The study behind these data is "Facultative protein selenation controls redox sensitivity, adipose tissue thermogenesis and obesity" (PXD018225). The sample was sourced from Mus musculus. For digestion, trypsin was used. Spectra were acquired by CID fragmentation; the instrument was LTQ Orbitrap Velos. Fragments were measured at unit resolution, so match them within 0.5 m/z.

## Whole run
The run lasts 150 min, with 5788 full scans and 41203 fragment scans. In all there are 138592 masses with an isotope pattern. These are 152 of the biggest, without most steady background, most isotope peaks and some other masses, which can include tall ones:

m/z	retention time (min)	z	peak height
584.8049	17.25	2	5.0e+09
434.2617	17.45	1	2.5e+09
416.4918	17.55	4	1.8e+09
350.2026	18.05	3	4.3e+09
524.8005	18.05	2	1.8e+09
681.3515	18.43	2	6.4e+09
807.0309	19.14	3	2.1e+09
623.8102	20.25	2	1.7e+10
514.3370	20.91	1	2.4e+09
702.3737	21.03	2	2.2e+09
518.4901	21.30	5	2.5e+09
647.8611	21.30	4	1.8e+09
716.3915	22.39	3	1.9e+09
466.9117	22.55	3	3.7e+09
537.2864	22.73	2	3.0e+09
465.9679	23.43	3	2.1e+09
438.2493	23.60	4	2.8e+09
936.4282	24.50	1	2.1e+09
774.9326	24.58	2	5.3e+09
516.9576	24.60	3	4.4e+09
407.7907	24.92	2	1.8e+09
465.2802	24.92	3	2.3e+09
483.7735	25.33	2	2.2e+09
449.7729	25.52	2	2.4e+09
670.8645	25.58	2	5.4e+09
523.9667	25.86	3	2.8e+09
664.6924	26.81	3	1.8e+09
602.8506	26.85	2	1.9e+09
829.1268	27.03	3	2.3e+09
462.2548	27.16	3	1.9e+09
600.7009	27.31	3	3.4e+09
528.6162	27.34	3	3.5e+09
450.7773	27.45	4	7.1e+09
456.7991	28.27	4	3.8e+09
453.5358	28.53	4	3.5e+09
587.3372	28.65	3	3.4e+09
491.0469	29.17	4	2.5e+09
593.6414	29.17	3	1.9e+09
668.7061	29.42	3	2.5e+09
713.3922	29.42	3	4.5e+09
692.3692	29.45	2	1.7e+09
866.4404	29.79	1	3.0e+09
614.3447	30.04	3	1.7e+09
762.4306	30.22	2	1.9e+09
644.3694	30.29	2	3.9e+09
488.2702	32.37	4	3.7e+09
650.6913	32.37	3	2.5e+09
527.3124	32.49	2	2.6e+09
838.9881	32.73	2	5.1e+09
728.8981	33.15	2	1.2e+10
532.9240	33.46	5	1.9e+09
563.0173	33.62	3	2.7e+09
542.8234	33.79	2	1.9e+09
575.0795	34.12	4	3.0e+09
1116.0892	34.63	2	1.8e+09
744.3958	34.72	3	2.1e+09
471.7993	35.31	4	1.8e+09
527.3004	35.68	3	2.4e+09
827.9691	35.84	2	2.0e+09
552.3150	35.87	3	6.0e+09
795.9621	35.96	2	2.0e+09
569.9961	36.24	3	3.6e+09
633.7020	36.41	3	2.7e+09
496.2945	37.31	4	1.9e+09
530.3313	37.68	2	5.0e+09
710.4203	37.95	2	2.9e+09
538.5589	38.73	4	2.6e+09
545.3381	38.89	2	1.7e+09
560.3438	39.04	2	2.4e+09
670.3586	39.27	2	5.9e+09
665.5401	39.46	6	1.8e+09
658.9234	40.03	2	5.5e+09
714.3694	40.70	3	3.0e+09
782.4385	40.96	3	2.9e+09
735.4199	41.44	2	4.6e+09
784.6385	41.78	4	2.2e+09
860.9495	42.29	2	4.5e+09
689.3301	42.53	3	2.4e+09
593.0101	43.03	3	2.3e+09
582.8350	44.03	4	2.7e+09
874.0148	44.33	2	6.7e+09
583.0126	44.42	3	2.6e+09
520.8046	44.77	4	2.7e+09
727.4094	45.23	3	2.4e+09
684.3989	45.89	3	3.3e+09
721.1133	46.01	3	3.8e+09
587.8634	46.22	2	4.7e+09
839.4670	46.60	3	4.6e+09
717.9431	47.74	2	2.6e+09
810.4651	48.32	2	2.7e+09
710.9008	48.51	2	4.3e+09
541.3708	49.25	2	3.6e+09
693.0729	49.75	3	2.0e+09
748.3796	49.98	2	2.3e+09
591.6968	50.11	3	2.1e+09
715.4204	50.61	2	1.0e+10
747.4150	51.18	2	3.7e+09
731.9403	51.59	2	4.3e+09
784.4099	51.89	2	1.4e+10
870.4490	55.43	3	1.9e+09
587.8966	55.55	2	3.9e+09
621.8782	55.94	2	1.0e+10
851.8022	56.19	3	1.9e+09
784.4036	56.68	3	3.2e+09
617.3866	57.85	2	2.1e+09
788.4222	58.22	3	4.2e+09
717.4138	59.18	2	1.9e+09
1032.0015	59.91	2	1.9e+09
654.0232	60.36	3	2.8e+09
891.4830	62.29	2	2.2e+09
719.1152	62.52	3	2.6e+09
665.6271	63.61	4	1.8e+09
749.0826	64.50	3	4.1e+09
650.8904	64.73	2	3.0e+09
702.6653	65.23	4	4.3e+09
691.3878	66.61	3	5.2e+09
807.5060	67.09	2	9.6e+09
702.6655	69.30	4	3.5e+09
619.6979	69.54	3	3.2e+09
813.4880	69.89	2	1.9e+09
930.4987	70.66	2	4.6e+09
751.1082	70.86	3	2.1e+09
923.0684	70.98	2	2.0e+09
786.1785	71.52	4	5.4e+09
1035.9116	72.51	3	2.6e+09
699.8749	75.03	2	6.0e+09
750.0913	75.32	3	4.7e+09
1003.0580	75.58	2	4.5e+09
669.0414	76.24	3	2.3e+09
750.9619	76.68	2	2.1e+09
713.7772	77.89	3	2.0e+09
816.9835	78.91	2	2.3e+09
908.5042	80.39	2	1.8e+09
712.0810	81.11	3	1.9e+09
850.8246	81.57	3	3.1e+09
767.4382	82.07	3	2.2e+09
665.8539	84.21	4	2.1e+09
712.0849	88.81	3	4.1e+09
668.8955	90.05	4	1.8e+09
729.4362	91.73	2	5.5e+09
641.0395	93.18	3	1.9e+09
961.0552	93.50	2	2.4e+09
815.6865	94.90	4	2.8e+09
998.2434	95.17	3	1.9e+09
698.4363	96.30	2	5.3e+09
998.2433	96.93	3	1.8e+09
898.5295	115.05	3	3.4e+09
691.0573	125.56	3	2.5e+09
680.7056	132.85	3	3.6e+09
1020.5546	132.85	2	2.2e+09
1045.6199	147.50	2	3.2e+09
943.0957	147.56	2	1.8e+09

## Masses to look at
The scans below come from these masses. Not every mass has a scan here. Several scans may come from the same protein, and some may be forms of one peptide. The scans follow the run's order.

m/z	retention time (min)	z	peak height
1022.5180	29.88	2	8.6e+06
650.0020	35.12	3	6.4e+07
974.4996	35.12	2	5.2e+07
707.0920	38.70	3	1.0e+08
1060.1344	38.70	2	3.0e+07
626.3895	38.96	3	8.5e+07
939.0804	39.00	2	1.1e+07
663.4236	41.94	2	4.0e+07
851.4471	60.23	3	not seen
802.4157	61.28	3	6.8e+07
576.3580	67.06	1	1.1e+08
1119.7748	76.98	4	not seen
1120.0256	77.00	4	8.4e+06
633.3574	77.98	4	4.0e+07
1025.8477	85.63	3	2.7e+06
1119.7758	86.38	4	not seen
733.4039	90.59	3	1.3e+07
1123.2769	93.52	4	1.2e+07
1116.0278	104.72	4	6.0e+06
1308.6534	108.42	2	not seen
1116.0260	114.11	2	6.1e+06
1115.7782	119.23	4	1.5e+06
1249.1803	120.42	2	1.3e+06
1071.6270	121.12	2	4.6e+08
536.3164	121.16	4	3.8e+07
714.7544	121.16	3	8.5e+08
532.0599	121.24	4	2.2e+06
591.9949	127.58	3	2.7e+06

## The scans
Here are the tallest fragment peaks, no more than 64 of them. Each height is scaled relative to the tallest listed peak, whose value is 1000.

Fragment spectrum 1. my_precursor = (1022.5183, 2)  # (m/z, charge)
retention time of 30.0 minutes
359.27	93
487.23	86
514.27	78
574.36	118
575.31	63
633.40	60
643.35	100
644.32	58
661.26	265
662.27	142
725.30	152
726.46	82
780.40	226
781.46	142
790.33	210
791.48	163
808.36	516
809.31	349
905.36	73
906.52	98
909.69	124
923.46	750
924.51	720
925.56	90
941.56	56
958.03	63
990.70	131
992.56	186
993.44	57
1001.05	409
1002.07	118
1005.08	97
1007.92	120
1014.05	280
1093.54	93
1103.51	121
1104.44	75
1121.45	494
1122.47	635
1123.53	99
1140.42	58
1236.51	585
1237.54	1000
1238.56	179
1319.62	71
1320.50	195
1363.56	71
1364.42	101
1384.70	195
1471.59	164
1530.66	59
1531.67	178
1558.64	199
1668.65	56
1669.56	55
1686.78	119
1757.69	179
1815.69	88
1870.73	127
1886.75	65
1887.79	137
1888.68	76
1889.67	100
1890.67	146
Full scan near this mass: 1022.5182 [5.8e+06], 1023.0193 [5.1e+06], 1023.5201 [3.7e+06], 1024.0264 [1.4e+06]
Peak identities:
y4 514.27
y6 +PN 725.30
y8 +PT 923.46
y11 +PSE 1236.51
b1 +[TMT6plex]-E 359.27
b2 +Q 487.23
b3 +S 574.36
b4 +S 661.26
b5 +F 808.36
b6 +P 905.36
b7 +S 992.56
b8 +E 1121.45
b10 +PT 1319.62
b12 +PN 1530.66
y10-NH3 1122.47
y15-NH3 1668.65
b4-H2O 643.35
b5-H2O 790.33
b8-H2O 1103.51
a4 633.40
a5 780.40
b4+i 662.27
y6+i 726.46
b5+i 809.31
b7+i 993.44
y10-NH3+i 1123.53
y15-NH3+i 1669.56
Leading candidate: [TMT6plex]-EQSSFPSEPTPNPELR
Posterior probability: 99%
From: Cdc42 effector protein 1 (Cdc42ep1, Q91W92)

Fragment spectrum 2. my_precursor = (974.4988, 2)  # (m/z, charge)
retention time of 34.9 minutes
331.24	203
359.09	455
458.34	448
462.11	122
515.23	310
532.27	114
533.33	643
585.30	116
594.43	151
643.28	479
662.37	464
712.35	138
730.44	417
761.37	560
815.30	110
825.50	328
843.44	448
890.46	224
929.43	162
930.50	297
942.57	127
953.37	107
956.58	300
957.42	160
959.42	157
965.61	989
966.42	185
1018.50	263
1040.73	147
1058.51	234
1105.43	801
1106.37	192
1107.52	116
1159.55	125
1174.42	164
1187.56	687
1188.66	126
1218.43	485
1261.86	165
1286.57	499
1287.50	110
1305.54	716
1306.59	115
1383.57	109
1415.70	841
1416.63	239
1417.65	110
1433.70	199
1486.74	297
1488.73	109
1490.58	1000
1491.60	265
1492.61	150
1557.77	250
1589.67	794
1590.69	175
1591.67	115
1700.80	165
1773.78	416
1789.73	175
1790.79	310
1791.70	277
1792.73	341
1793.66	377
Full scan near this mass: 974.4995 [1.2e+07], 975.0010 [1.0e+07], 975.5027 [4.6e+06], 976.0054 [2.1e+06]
Peak identities:
y4 462.11
y5 +A 533.33
y6 +E 662.37
y7 +V 761.37
y8 +E 890.46
y9 +Q 1018.50
y10 +S 1105.43
y11 +L 1218.43
y12 +S 1305.54
y13 +Q 1433.70
y14 +G 1490.58
y15 +V 1589.67
b1 +[TMT6plex]-E 359.09
b2 +V 458.34
b3 +G 515.23
b4 +Q 643.28
b5 +S 730.44
b6 +L 843.44
b7 +S 930.50
b8 +Q 1058.51
b9 +E 1187.56
b10 +V 1286.57
b11 +E 1415.70
b12 +A 1486.74
b13 +A 1557.77
b15 +SE 1773.78
b5-H2O 712.35
b6-H2O 825.50
a1 331.24
a6 815.30
a9 1159.55
p-H2O²⁺ 965.61
y10+i 1106.37
b9+i 1188.66
b10+i 1287.50
y12+i 1306.59
b11+i 1416.63
y14+i 1491.60
y15+i 1590.69
Leading candidate: [TMT6plex]-EVGQSLSQEVEAASER
Posterior probability: 99%
From: Alanine--tRNA ligase, mitochondrial (Aars2, Q14CH7)

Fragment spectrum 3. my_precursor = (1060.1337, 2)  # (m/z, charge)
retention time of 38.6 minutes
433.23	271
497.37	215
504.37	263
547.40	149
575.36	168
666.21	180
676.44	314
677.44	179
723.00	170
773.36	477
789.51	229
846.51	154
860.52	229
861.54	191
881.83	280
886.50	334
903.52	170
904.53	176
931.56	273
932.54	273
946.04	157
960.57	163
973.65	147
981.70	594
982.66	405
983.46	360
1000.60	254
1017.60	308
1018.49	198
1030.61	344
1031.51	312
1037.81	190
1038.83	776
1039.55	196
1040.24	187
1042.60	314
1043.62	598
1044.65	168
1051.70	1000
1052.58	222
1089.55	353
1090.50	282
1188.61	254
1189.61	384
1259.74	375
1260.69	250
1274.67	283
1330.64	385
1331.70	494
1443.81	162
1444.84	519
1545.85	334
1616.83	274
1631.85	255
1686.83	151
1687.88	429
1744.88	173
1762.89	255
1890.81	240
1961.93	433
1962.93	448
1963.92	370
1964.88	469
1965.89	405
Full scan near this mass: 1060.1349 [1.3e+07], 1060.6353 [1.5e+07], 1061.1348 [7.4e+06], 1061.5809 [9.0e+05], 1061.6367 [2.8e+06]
Peak identities:
y2 +GK[TMT6plex] 433.23
y3 +A 504.37
y4 +A 575.36
y5 +T 676.44
y6 +L 789.51
y7 +A 860.52
y8 +A 931.56
y9 +V 1030.61
y13²⁺ 881.83
b3 +[TMT6plex]-QMK[TMT6plex] 846.51
b4 +N 960.57
b5 +E 1089.55
b6 +V 1188.61
b7 +A 1259.74
b8 +A 1330.64
b9 +L 1443.81
b12 +TAA 1686.83
y13-NH3 1744.88
y5+i 677.44
b5+i 1090.50
b7+i 1260.69
Leading candidate: [TMT6plex]-QMK[TMT6plex]NEVAALTAAGK[TMT6plex]
Posterior probability: 99%
From: ATP synthase F(1) complex subunit gamma, mitochondrial (Atp5f1c, Q91VR2)

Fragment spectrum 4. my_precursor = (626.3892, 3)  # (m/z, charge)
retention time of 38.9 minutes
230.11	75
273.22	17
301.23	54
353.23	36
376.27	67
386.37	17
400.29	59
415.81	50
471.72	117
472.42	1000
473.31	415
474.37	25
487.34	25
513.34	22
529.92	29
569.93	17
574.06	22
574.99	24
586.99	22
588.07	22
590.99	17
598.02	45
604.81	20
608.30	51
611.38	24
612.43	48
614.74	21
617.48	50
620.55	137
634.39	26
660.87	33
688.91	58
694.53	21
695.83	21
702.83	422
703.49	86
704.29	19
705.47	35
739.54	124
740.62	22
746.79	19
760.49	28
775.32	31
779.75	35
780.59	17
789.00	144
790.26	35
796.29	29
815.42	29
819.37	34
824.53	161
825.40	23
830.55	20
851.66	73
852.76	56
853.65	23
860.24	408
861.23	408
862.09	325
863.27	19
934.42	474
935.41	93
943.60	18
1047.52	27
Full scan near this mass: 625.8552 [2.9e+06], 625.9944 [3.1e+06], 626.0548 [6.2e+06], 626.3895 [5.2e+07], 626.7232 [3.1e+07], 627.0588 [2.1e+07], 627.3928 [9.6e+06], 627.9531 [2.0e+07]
Peak identities:
y1 +K[TMT6plex] 376.27
y2 +P 473.31
y3 +K[TMT6plex] 830.55
y4²⁺ +L 472.42
y5²⁺ +D 529.92
y6²⁺ +N 586.99
y8²⁺ +FA 695.83
y9²⁺ +S 739.54
y10²⁺ +V 789.00
b1 +[TMT6plex]-A 301.23
b2 +V 400.29
b3 +S 487.34
b4 +F 634.39
b5 +A 705.47
b5²⁺ 353.23
b6 +N 819.37
b7 +D 934.42
b8 +L 1047.52
b9²⁺ +K[TMT6plex] 702.83
p-H2O³⁺ 620.55
y2+i 474.37
b7+i 935.41
Leading candidate: [TMT6plex]-AVSFANDLK[TMT6plex]PK[TMT6plex]
Posterior probability: 99%
From: Isoform 2 of Inhibitor of nuclear factor kappa-B kinase-interacting protein (Ikbip, Q9DBZ1-2)

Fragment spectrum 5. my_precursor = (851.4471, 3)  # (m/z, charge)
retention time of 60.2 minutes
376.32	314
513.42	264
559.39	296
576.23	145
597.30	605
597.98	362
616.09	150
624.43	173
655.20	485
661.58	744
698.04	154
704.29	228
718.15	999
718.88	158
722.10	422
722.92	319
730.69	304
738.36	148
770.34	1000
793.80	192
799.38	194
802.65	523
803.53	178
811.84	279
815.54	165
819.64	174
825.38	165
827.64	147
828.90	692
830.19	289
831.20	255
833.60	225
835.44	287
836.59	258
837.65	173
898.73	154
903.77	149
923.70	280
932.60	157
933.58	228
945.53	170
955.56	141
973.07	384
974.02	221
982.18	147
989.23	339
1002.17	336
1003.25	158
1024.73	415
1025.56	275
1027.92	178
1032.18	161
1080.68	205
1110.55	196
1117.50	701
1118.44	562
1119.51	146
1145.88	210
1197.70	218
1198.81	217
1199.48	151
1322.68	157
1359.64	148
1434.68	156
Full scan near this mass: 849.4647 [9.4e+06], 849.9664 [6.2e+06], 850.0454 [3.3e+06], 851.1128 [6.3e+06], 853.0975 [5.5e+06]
Peak identities:
y1 +K[TMT6plex] 376.32
y3 +SL 576.23
y5 +C[Nethylmaleimide]E 933.58
y7 +PS 1117.50
y8²⁺ +L 616.09
y15²⁺ 1002.17
b8²⁺ 597.30
b9²⁺ +Q 661.58
b10 +L 1434.68
b10²⁺ 718.15
b15²⁺ 1032.18
b6-NH3 932.60
y3-NH3 or y7²⁺ 559.39
y7+i 1118.44
Leading candidate: [TMT6plex]-RYADLTEDQLPSC[Nethylmaleimide]ESLK[TMT6plex] with an M+1 precursor
Posterior probability: 99%
From: Phosphoglycerate mutase 1 (Pgam1, Q9DBJ1)

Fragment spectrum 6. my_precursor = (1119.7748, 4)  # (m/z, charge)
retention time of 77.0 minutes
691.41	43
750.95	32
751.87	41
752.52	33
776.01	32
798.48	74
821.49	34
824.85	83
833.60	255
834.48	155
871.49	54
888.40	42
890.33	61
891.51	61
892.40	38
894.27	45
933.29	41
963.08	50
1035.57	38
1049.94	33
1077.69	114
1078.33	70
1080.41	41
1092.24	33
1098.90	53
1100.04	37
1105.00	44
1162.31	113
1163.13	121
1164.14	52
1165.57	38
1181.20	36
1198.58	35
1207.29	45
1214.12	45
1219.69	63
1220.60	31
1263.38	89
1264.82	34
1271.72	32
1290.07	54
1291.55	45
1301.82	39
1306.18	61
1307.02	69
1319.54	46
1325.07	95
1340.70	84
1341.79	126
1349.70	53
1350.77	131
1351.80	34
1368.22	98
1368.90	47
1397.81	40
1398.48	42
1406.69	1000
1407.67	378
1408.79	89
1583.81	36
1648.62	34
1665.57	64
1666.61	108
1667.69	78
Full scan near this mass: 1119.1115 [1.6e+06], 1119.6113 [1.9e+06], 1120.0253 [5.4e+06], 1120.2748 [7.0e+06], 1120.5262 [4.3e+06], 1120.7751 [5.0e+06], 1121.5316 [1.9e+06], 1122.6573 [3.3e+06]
Peak identities:
y4 691.41
y8 1035.57
y14²⁺ 833.60
y24²⁺ 1350.77
b21²⁺ 1306.18
b22²⁺ +S 1349.70
y24-H2O²⁺ 1341.79
b22-H2O²⁺ 1340.70
Leading candidate: [TMT6plex]-LEDQMQEDREEGSFTEGLSEASLPSGLM[Oxidation]EGSAEDAEK[TMT6plex]
Posterior probability: 80%
Next best: [TMT6plex]-LEDQM[Oxidation]QEDREEGSFTEGLSEASLPSGLMEGSAEDAEK[TMT6plex] (confidence 5%)
The fragments leave the site open.
From: Caveolae-associated protein 2 (Cavin2, Q63918)

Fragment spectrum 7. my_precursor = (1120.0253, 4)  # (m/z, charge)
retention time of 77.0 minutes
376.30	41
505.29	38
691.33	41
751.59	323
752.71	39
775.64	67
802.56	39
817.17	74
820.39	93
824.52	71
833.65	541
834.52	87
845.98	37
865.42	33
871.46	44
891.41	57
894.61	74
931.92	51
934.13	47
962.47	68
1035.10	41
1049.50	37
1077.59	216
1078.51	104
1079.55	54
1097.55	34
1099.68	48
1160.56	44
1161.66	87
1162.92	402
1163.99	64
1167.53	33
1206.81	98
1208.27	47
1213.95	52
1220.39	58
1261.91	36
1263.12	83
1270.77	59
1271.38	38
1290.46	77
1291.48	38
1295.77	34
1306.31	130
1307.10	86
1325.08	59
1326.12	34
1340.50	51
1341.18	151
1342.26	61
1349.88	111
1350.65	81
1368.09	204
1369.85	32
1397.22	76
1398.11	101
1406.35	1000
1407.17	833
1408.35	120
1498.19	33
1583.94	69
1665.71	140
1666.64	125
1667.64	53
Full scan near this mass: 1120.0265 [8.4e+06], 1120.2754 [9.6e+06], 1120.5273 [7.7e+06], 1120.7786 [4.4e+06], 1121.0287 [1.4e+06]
Peak identities:
y1 +K[TMT6plex] 376.30
y2 +E 505.29
y4 +DA 691.33
y5 +E 820.39
y6 +A 891.41
y14 1665.71
y14²⁺ 833.65
b14²⁺ 962.47
b18²⁺ 1162.92
b20²⁺ +SE 1270.77
b21²⁺ +A 1306.31
b22²⁺ +S 1349.88
b23²⁺ +L 1406.35
b25²⁺ +PS 1498.19
y5-H2O 802.56
b23-H2O²⁺ 1397.22
y14+i 1666.64
Leading candidate: [TMT6plex]-LEDQMQEDREEGSFTEGLSEASLPSGLM[Oxidation]EGSAEDAEK[TMT6plex] with an M+1 precursor
Posterior probability: 85%
Next best: anything else (confidence 15%)
From: Caveolae-associated protein 2 (Cavin2, Q63918)

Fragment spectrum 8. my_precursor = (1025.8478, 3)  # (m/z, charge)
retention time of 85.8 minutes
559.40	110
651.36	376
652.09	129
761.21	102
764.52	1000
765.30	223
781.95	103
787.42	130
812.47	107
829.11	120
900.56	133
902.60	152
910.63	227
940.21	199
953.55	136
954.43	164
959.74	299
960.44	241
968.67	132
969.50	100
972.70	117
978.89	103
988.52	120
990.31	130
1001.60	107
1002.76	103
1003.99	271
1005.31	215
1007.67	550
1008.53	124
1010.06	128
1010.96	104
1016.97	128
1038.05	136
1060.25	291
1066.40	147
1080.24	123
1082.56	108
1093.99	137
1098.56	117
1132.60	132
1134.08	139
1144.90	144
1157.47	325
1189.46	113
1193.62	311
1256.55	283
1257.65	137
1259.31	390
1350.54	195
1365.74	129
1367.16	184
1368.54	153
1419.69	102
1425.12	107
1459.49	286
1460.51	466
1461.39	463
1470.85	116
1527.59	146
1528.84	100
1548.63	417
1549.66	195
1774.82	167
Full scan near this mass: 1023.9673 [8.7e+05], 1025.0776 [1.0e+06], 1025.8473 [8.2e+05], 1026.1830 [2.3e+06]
Peak identities:
y9²⁺ 651.36
y11 +PE 1527.59
y11²⁺ 764.52
y12²⁺ +E 829.11
y13²⁺ +Y 910.63
y14²⁺ +V 960.44
y17²⁺ +LQE 1144.90
y18²⁺ +C[Nethylmaleimide] 1259.31
y20²⁺ +SE 1367.16
b3 +[TMT6plex]-LSE 559.40
b5 +C[Nethylmaleimide]L 900.56
b7 +QE 1157.47
b8 +V 1256.55
b9 +Y 1419.69
b10 +E 1548.63
b12 +PE 1774.82
b17²⁺ 1193.62
b20²⁺ +EAN 1350.54
y8-NH3 1098.56
b4 or y5-H2O 787.42
b8+i 1257.65
b10+i 1549.66
Leading candidate: [TMT6plex]-LSEC[Nethylmaleimide]LQEVYEPEWPGRDEANK[TMT6plex]
Posterior probability: 99%
From: Myc box-dependent-interacting protein 1 (Bin1, O08539)

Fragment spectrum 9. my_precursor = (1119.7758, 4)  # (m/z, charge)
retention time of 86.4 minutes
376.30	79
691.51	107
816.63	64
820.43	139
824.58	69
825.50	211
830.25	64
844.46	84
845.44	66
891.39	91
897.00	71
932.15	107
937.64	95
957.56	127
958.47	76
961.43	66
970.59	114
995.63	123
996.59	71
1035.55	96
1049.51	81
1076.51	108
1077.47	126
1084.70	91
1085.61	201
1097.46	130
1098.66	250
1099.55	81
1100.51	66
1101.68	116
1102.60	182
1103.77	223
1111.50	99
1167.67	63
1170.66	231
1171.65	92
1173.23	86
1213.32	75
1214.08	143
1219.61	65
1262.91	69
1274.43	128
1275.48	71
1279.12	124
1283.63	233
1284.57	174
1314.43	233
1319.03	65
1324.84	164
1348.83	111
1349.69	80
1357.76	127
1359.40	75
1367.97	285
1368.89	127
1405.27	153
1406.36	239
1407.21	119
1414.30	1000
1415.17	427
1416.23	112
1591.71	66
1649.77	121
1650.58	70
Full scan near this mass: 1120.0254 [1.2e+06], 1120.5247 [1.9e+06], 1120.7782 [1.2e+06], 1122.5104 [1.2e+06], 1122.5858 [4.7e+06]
Peak identities:
y1 +K[TMT6plex] 376.30
y4 +DAE 691.51
y5 +E 820.43
y6 +A 891.39
y8 +GS 1035.55
y14 1649.77
b13²⁺ 897.00
b14²⁺ +F 970.59
b16²⁺ +TE 1085.61
b18²⁺ +GL 1170.66
b19²⁺ +S 1214.08
b21²⁺ +EA 1314.43
b22²⁺ +S 1357.76
b23²⁺ +L 1414.30
b27²⁺ 1591.71
b22-H2O²⁺ 1348.83
b23-H2O²⁺ 1405.27
b5-H2O or b12-H2O²⁺ 844.46
y14+i 1650.58
Leading candidate: [TMT6plex]-LEDQM[Oxidation]QEDREEGSFTEGLSEASLPSGLMEGSAEDAEK[TMT6plex]
Posterior probability: 90%
From: Caveolae-associated protein 2 (Cavin2, Q63918)

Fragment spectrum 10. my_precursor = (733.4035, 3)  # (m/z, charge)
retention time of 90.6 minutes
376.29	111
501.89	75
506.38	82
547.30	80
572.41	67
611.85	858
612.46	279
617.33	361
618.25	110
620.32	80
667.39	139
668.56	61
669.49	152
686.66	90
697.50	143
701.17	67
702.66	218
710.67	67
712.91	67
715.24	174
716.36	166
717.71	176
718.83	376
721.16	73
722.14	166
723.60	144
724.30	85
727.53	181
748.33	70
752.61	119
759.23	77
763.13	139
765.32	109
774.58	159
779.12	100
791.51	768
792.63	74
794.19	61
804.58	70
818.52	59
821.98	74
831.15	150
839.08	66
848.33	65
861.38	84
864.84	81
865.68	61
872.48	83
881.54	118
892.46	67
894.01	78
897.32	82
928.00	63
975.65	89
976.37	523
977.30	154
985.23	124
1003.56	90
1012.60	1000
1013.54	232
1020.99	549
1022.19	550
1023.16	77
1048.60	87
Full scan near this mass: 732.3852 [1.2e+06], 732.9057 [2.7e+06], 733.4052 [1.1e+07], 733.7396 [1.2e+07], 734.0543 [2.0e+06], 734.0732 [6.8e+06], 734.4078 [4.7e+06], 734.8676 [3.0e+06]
Peak identities:
y6 752.61
y8²⁺ +K[TMT6plex]L 611.85
y9²⁺ +D 669.49
y11²⁺ +MI 791.51
y13²⁺ +SD 892.46
y14²⁺ +A 928.00
b4 617.33
b5 +M 748.33
b6 +I 861.38
b7 +D 976.37
b8²⁺ +K[TMT6plex] 667.39
b9²⁺ +L 724.30
b10²⁺ +T 774.58
b11²⁺ +L 831.15
b12²⁺ +T 881.54
b14²⁺ +FN[Deamidated] 1012.60
b11-H2O²⁺ 821.98
b14-H2O²⁺ 1003.56
p-H2O³⁺ 727.53
b4+i 618.25
b7+i 977.30
Leading candidate: [TMT6plex]-NASDMIDK[TMT6plex]LTLTFN[Deamidated]R
Posterior probability: 95%
From: ATP synthase F(1) complex subunit gamma, mitochondrial (Atp5f1c, Q91VR2)

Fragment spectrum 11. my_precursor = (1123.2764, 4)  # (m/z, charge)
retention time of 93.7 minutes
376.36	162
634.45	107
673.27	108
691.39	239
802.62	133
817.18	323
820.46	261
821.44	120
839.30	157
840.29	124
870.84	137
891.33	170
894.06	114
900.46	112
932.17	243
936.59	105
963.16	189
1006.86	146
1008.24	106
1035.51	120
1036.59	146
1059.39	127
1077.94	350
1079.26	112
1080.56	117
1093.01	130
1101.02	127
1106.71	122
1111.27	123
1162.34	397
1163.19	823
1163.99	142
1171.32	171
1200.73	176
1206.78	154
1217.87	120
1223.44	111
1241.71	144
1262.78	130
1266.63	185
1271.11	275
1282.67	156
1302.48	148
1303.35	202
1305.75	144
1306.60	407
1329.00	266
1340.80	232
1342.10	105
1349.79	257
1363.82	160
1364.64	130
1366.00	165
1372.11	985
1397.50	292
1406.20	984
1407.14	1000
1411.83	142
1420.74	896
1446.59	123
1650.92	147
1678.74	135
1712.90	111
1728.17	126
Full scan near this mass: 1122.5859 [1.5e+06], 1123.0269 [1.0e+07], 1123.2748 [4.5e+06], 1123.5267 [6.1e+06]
Peak identities:
y1 +K[TMT6plex] 376.36
y4 +DAE 691.39
y5 +E 820.46
y6 +A 891.33
y8 +GS 1035.51
b11²⁺ 817.18
b16²⁺ 1077.94
b18²⁺ +GL 1162.34
b22²⁺ 1349.79
b23²⁺ +L 1406.20
b29²⁺ 1728.17
y11-H2O or y26-H2O²⁺ 1420.74
y5+i 821.44
Leading candidate: [TMT6plex]-LEDQMQEDREEGSFTEGLSEASLPSGLM[Oxidation]E[Methyl]GSAEDAEK[TMT6plex]
Posterior probability: 30%
Next best: anything else (confidence 70%)
From: Caveolae-associated protein 2 (Cavin2, Q63918), if the peptide is right

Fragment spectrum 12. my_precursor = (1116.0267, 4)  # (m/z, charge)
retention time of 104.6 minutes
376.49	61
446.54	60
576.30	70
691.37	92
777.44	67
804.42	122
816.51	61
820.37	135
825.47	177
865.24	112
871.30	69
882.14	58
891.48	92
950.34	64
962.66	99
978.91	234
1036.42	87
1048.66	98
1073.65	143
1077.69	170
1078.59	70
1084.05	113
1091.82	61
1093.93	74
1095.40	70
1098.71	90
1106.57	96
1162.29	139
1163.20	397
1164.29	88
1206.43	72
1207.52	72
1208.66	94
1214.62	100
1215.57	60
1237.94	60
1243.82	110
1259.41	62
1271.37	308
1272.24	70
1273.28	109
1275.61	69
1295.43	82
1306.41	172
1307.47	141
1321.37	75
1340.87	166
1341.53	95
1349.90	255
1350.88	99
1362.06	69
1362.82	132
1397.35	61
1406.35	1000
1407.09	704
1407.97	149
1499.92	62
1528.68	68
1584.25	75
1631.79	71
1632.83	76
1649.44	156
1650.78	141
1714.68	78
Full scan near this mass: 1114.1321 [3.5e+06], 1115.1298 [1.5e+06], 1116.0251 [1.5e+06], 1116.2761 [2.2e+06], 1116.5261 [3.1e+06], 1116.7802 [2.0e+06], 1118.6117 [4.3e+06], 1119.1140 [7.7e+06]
Peak identities:
y3 +AEK[TMT6plex] 576.30
y4 +D 691.37
y5 +E 820.37
y6 +A 891.48
y6²⁺ 446.54
y10 1295.43
y14²⁺ 825.47
y15²⁺ +L 882.14
b14²⁺ 962.66
b16²⁺ +TE 1077.69
b21²⁺ 1306.41
b22²⁺ +S 1349.90
b23²⁺ +L 1406.35
y14-H2O 1631.79
b23-H2O²⁺ 1397.35
Leading candidate: [TMT6plex]-LEDQMQEDREEGSFTEGLSEASLPSGLMEGSAEDAEK[TMT6plex] with an M+1 precursor
Posterior probability: 75%
Next best: [TMT6plex]-LEDQMQ[Deamidated]EDREEGSFTEGLSEASLPSGLMEGSAEDAEK[TMT6plex] (confidence 5%); [TMT6plex]-LEDQ[Deamidated]MQEDREEGSFTEGLSEASLPSGLMEGSAEDAEK[TMT6plex] (confidence 5%); anything else (confidence 15%)
From: Caveolae-associated protein 2 (Cavin2, Q63918)

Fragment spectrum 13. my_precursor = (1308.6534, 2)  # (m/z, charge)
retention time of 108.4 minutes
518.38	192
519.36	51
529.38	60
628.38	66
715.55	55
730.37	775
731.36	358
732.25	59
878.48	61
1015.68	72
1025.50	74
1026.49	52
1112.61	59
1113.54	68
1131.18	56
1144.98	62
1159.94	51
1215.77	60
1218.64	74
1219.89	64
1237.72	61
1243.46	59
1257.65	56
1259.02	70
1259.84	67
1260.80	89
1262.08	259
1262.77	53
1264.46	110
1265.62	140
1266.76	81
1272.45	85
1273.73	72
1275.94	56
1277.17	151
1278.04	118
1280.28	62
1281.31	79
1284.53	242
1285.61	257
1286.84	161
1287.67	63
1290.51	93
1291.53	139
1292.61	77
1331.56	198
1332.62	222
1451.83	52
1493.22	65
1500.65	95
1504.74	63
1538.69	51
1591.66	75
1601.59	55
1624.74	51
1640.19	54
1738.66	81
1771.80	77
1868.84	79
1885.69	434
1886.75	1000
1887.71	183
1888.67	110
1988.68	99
Peak identities:
y4 518.38
y6 +PD 730.37
y12 1332.62
y14 +GD 1504.74
y15 +S 1591.66
y16 +F 1738.66
y18 +SY 1988.68
b2 +[TMT6plex]-LW 529.38
b3 +V 628.38
b5 +SY 878.48
b6 +F 1025.50
b7 +S 1112.61
b9 +GD 1284.53
b11 +SQ[Deamidated] 1500.65
b12 +T 1601.59
b14 +GL 1771.80
b15 +D 1886.75
b15-H2O 1868.84
y4+i 519.36
y6+i 731.36
b6+i 1026.49
b15+i 1887.71
Leading candidate: [TMT6plex]-LWVSYFSGDSQ[Deamidated]TGLDPDLETR
Posterior probability: 85%
Next best: [TMT6plex]-LWVSYFSGDSQTGLDPDLETR with an M+1 precursor (confidence 5%)
The extra dalton could be deamidation or an isotope peak.
From: Alanine--tRNA ligase, mitochondrial (Aars2, Q14CH7)

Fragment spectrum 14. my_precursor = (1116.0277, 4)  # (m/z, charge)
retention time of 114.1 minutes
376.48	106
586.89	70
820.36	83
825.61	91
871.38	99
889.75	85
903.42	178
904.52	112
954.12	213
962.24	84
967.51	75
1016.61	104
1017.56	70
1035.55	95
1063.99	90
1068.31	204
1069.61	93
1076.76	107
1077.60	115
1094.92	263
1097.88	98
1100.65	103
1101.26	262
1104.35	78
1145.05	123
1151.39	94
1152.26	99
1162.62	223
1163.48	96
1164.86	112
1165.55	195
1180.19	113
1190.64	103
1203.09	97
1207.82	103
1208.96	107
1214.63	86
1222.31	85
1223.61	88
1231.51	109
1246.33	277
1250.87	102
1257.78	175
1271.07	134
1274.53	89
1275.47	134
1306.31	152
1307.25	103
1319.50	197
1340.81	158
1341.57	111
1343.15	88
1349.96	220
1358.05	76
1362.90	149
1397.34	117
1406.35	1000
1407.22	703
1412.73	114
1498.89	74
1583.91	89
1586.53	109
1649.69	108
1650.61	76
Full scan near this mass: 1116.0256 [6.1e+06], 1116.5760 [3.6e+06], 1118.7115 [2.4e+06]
Peak identities:
y1 +K[TMT6plex] 376.48
y5 820.36
y8 +GSA 1035.55
y14 1649.69
y14²⁺ 825.61
b16²⁺ 1077.60
b18²⁺ +GL 1162.62
b21²⁺ +SEA 1306.31
b22²⁺ +S 1349.96
b23²⁺ +L 1406.35
y18-H2O²⁺ 1016.61
b22-H2O²⁺ 1340.81
b23-H2O²⁺ 1397.34
y14+i 1650.61
Leading candidate: [TMT6plex]-LEDQMQEDREEGSFTEGLSEASLPSGLMEGSAEDAEK[TMT6plex] with an M+1 precursor
Posterior probability: 85%
Next best: anything else (confidence 15%)
From: Caveolae-associated protein 2 (Cavin2, Q63918)

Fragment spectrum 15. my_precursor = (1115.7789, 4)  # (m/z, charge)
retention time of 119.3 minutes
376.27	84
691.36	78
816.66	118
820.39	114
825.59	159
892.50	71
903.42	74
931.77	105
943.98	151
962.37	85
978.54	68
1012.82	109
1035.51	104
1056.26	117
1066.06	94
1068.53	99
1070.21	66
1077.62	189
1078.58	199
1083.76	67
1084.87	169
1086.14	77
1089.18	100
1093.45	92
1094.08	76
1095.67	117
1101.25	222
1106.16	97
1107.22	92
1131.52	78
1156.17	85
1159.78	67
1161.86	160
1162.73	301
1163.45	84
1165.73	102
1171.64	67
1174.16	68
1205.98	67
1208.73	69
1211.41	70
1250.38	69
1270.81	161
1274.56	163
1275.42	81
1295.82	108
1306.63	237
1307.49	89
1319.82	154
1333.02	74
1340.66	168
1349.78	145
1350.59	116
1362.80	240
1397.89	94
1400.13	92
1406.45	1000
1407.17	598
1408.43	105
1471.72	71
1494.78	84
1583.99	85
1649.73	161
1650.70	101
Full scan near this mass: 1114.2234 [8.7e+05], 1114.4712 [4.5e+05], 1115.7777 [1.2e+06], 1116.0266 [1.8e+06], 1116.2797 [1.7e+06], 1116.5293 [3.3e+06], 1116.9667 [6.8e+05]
Relative to scan 9, this peptide measures about 15.99 Da lighter. Recurring here: that scan's y1, y4, y5, y8 and y14. Moved by the same mass, divided by the ion's charge: scan 9's b14²⁺ to 962.37, b16²⁺ to 1077.62, b18²⁺ to 1162.73, b19²⁺ to 1205.98, b22²⁺ to 1349.78.
Peak identities:
y1 +K[TMT6plex] 376.27
y4 +DAE 691.36
y5 +E 820.39
y7 +SA 978.54
y8 +G 1035.51
y10 +ME 1295.82
y11 +L 1408.43
y14 +PSG 1649.73
y14²⁺ 825.59
b14²⁺ 962.37
b15²⁺ +T 1012.82
b16²⁺ +E 1077.62
b17²⁺ +G 1106.16
b18²⁺ +L 1162.73
b19²⁺ +S 1205.98
b20²⁺ +E 1270.81
b22²⁺ +AS 1349.78
b23²⁺ +L 1406.45
b22-H2O²⁺ 1340.66
y14+i 1650.70
Leading candidate: [TMT6plex]-LEDQMQEDREEGSFTEGLSEASLPSGLMEGSAEDAEK[TMT6plex]
Posterior probability: 90%
From: Caveolae-associated protein 2 (Cavin2, Q63918)

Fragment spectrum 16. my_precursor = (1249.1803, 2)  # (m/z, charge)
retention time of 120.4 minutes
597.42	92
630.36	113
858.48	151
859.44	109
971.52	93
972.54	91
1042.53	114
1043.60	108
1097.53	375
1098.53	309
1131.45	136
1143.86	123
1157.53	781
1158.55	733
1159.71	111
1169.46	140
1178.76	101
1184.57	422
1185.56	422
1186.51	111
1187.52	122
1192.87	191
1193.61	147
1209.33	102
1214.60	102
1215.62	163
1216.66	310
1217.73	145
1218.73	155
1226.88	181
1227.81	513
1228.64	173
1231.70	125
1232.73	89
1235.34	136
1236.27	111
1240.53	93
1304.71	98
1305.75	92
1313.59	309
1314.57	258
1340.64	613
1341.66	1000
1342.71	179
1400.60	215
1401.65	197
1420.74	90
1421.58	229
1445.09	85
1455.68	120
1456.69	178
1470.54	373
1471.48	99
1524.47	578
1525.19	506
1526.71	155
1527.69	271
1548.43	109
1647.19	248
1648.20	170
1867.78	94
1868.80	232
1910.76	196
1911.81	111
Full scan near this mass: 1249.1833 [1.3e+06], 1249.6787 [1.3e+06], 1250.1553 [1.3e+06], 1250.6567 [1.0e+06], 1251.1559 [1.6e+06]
Peak identities:
y5 597.42
y11 1097.53
y12 +S 1184.57
y14 +GV 1340.64
y15 +D 1455.68
y16 +A 1526.71
y18 +C[Nethylmaleimide]I 1867.78
b4 630.36
b5 +C[Nethylmaleimide] 858.48
b6 +I 971.52
b7 +A 1042.53
b8 +D 1157.53
b9 +G 1214.60
b10 +V 1313.59
b11 +S 1400.60
y11+i 1098.53
b10+i 1314.57
b11+i 1401.65
Leading candidate: [TMT6plex]-TLSVC[Nethylmaleimide]IADGVSPGMSGAPLVLR
Posterior probability: 90%
From: Alanine--tRNA ligase, mitochondrial (Aars2, Q14CH7)

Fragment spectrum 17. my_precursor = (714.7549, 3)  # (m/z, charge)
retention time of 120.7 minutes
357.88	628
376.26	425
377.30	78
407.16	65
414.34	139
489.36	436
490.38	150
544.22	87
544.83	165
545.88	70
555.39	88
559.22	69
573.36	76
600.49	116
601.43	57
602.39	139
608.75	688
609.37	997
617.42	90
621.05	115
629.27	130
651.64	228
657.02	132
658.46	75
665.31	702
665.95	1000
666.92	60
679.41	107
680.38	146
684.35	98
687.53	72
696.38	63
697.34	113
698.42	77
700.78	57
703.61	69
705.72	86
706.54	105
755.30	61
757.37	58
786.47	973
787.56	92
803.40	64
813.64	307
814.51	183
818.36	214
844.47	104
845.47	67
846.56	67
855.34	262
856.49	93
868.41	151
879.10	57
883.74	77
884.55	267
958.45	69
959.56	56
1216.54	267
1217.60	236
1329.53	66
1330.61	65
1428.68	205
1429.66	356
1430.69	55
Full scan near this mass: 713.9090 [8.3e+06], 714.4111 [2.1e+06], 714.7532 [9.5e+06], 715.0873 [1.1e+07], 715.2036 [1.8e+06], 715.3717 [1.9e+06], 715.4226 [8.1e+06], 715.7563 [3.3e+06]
Peak identities:
y1 +K[TMT6plex] 376.26
y2 +I 489.36
y3 +Q 617.42
y4²⁺ +P 357.88
y5 +V 813.64
b2 +[TMT6plex]-AL 414.34
b4 +PF 658.46
b5 +W 844.47
b6 +N 958.45
b7²⁺ +E 544.22
b8 +E 1216.54
b8²⁺ 608.75
b9 +I 1329.53
b9²⁺ 665.31
b10 +V 1428.68
y4-H2O 696.38
b12-H2O²⁺ 818.36
y1+i 377.30
y2+i 490.38
y5+i 814.51
b5+i 845.47
b8+i 1217.60
b9+i 1330.61
Leading candidate: [TMT6plex]-ALPFWNEEIVPQIK[TMT6plex]
Posterior probability: 99%
From: Phosphoglycerate mutase 1 (Pgam1, Q9DBJ1)

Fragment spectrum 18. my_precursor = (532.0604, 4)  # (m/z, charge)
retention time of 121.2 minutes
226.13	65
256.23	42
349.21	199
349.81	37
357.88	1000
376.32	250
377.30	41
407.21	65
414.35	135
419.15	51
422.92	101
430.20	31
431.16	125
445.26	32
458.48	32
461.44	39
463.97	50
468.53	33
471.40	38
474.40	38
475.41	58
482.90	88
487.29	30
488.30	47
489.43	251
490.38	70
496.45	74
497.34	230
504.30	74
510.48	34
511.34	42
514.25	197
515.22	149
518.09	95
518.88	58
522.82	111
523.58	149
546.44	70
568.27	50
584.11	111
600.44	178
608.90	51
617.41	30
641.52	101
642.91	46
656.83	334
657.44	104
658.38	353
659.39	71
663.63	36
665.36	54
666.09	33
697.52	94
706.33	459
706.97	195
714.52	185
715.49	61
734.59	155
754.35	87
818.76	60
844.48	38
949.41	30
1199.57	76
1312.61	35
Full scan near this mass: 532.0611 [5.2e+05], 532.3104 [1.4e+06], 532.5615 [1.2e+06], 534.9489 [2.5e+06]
Relative to scan 17, this peptide measures about 17.03 Da lighter. The peaks in common include scan 17's b2, b4, b5, y1, y2, y3 and y4²⁺. Shifted by that mass, divided by the ion's charge: scan 17's b8 to 1199.57, b9 to 1312.61, b9²⁺ to 656.83.
Peak identities:
y1 +K[TMT6plex] 376.32
y2 +I 489.43
y3 +Q 617.41
y4 +P 714.52
y4²⁺ 357.88
y6²⁺ +IV 463.97
y9²⁺ +N[Ammonia-loss]EE 641.52
y10²⁺ +W 734.59
b2 +[TMT6plex]-AL 414.35
b3 +P 511.34
b4 +F 658.38
b5 +W 844.48
b5²⁺ 422.92
b8 +N[Ammonia-loss]EE 1199.57
b9 +I 1312.61
b9²⁺ 656.83
b10²⁺ +V 706.33
y8-H2O²⁺ 584.11
b8²⁺ or y3-NH3 600.44
y4-NH3 or b10-H2O²⁺ 697.52
y1+i 377.30
y2+i 490.38
b4+i 659.39
y4+i 715.49
Leading candidate: [TMT6plex]-ALPFWN[Ammonia-loss]EEIVPQIK[TMT6plex]
Posterior probability: 70%
Next best: anything else (confidence 30%)
From: Phosphoglycerate mutase 1 (Pgam1, Q9DBJ1), if the peptide is right

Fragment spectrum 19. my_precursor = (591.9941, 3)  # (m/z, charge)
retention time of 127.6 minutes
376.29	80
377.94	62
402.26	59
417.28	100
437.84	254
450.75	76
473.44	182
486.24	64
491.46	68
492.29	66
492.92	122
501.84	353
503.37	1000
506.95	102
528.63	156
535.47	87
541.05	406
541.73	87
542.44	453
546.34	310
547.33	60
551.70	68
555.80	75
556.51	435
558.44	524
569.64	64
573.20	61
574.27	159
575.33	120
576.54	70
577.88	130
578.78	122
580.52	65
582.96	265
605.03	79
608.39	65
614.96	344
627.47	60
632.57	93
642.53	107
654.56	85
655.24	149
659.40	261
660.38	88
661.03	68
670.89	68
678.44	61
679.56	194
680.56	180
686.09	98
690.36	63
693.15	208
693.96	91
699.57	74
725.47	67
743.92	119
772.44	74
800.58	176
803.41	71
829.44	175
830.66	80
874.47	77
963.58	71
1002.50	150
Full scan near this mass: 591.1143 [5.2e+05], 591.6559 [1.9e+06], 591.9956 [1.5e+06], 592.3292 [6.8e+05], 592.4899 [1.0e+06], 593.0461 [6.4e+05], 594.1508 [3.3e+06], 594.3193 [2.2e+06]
Peak identities:
y3 +ELR 417.28
y4 +E 546.34
y5 +L 659.40
y6 +L 772.44
y7 +G 829.44
y8²⁺ +A 450.75
y9²⁺ +A 486.24
y11²⁺ +ML 608.39
b4 690.36
b5 +L 803.41
b6 +A 874.47
b7²⁺ +A 473.44
b8 +G 1002.50
b8²⁺ 501.84
b9²⁺ +L 558.44
b10²⁺ +L 614.96
b11²⁺ +E 679.56
b12²⁺ +E 743.92
b13²⁺ +L 800.58
b8-H2O²⁺ 492.92
y4+i 547.33
y5+i 660.38
Leading candidate: [TMT6plex]-VDDMLAAGLLEELR
Posterior probability: 99%
From: tRNA dimethylallyltransferase (Trit1, Q80UN9)

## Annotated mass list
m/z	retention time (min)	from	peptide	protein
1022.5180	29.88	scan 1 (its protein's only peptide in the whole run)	[TMT6plex]-EQSSFPSEPTPNPELR	Cdc42ep1 (rests on one peptide)
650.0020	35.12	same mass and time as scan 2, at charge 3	[TMT6plex]-EVGQSLSQEVEAASER	Aars2
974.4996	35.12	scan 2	[TMT6plex]-EVGQSLSQEVEAASER	Aars2
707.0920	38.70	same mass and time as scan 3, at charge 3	[TMT6plex]-QMK[TMT6plex]NEVAALTAAGK[TMT6plex]	Atp5f1c
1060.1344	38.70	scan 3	[TMT6plex]-QMK[TMT6plex]NEVAALTAAGK[TMT6plex]	Atp5f1c
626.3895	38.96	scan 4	[TMT6plex]-AVSFANDLK[TMT6plex]PK[TMT6plex]	Ikbip
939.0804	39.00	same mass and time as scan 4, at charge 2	[TMT6plex]-AVSFANDLK[TMT6plex]PK[TMT6plex]	Ikbip
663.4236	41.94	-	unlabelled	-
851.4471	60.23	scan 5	[TMT6plex]-RYADLTEDQLPSC[Nethylmaleimide]ESLK[TMT6plex] with an M+1 precursor	Pgam1
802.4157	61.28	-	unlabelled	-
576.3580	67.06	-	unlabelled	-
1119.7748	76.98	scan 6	[TMT6plex]-LEDQMQEDREEGSFTEGLSEASLPSGLM[Oxidation]EGSAEDAEK[TMT6plex] (site uncertain)	Cavin2
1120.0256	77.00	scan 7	[TMT6plex]-LEDQMQEDREEGSFTEGLSEASLPSGLM[Oxidation]EGSAEDAEK[TMT6plex] with an M+1 precursor	Cavin2
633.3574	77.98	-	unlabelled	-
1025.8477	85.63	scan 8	[TMT6plex]-LSEC[Nethylmaleimide]LQEVYEPEWPGRDEANK[TMT6plex]	Bin1
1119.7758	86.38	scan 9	[TMT6plex]-LEDQM[Oxidation]QEDREEGSFTEGLSEASLPSGLMEGSAEDAEK[TMT6plex]	Cavin2
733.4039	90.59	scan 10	[TMT6plex]-NASDMIDK[TMT6plex]LTLTFN[Deamidated]R	Atp5f1c
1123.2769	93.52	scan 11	[TMT6plex]-LEDQMQEDREEGSFTEGLSEASLPSGLM[Oxidation]E[Methyl]GSAEDAEK[TMT6plex] (only a guess)	Cavin2, if the peptide is right
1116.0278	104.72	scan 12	[TMT6plex]-LEDQMQEDREEGSFTEGLSEASLPSGLMEGSAEDAEK[TMT6plex] with an M+1 precursor (modification uncertain)	Cavin2
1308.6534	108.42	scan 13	[TMT6plex]-LWVSYFSGDSQ[Deamidated]TGLDPDLETR	Aars2
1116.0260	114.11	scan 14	[TMT6plex]-LEDQMQEDREEGSFTEGLSEASLPSGLMEGSAEDAEK[TMT6plex] with an M+1 precursor	Cavin2
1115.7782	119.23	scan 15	[TMT6plex]-LEDQMQEDREEGSFTEGLSEASLPSGLMEGSAEDAEK[TMT6plex]	Cavin2
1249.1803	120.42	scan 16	[TMT6plex]-TLSVC[Nethylmaleimide]IADGVSPGMSGAPLVLR	Aars2
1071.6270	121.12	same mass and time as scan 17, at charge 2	[TMT6plex]-ALPFWNEEIVPQIK[TMT6plex]	Pgam1
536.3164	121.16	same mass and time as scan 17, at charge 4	[TMT6plex]-ALPFWNEEIVPQIK[TMT6plex]	Pgam1
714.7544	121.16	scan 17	[TMT6plex]-ALPFWNEEIVPQIK[TMT6plex]	Pgam1
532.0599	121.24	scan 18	[TMT6plex]-ALPFWN[Ammonia-loss]EEIVPQIK[TMT6plex] (uncertain)	Pgam1, if the peptide is right
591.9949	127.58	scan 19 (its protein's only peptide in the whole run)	[TMT6plex]-VDDMLAAGLLEELR	Trit1 (rests on one peptide)

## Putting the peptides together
- Scans 2, 13 and 16: 3 peptides of Alanine--tRNA ligase, mitochondrial (Aars2, Q14CH7). These scans cover residues 162-182, 325-346 and 786-801 of its 980 residues.
- Scans 3 and 10: 2 peptides of ATP synthase F(1) complex subunit gamma, mitochondrial (Atp5f1c, Q91VR2). These scans cover residues 113-126 and 263-277 of its 298 residues.
- Scans 5 and 17: 2 peptides of Phosphoglycerate mutase 1 (Pgam1, Q9DBJ1). These scans cover residues 141-157 and 163-176 of its 254 residues. Scan 18 may belong here too.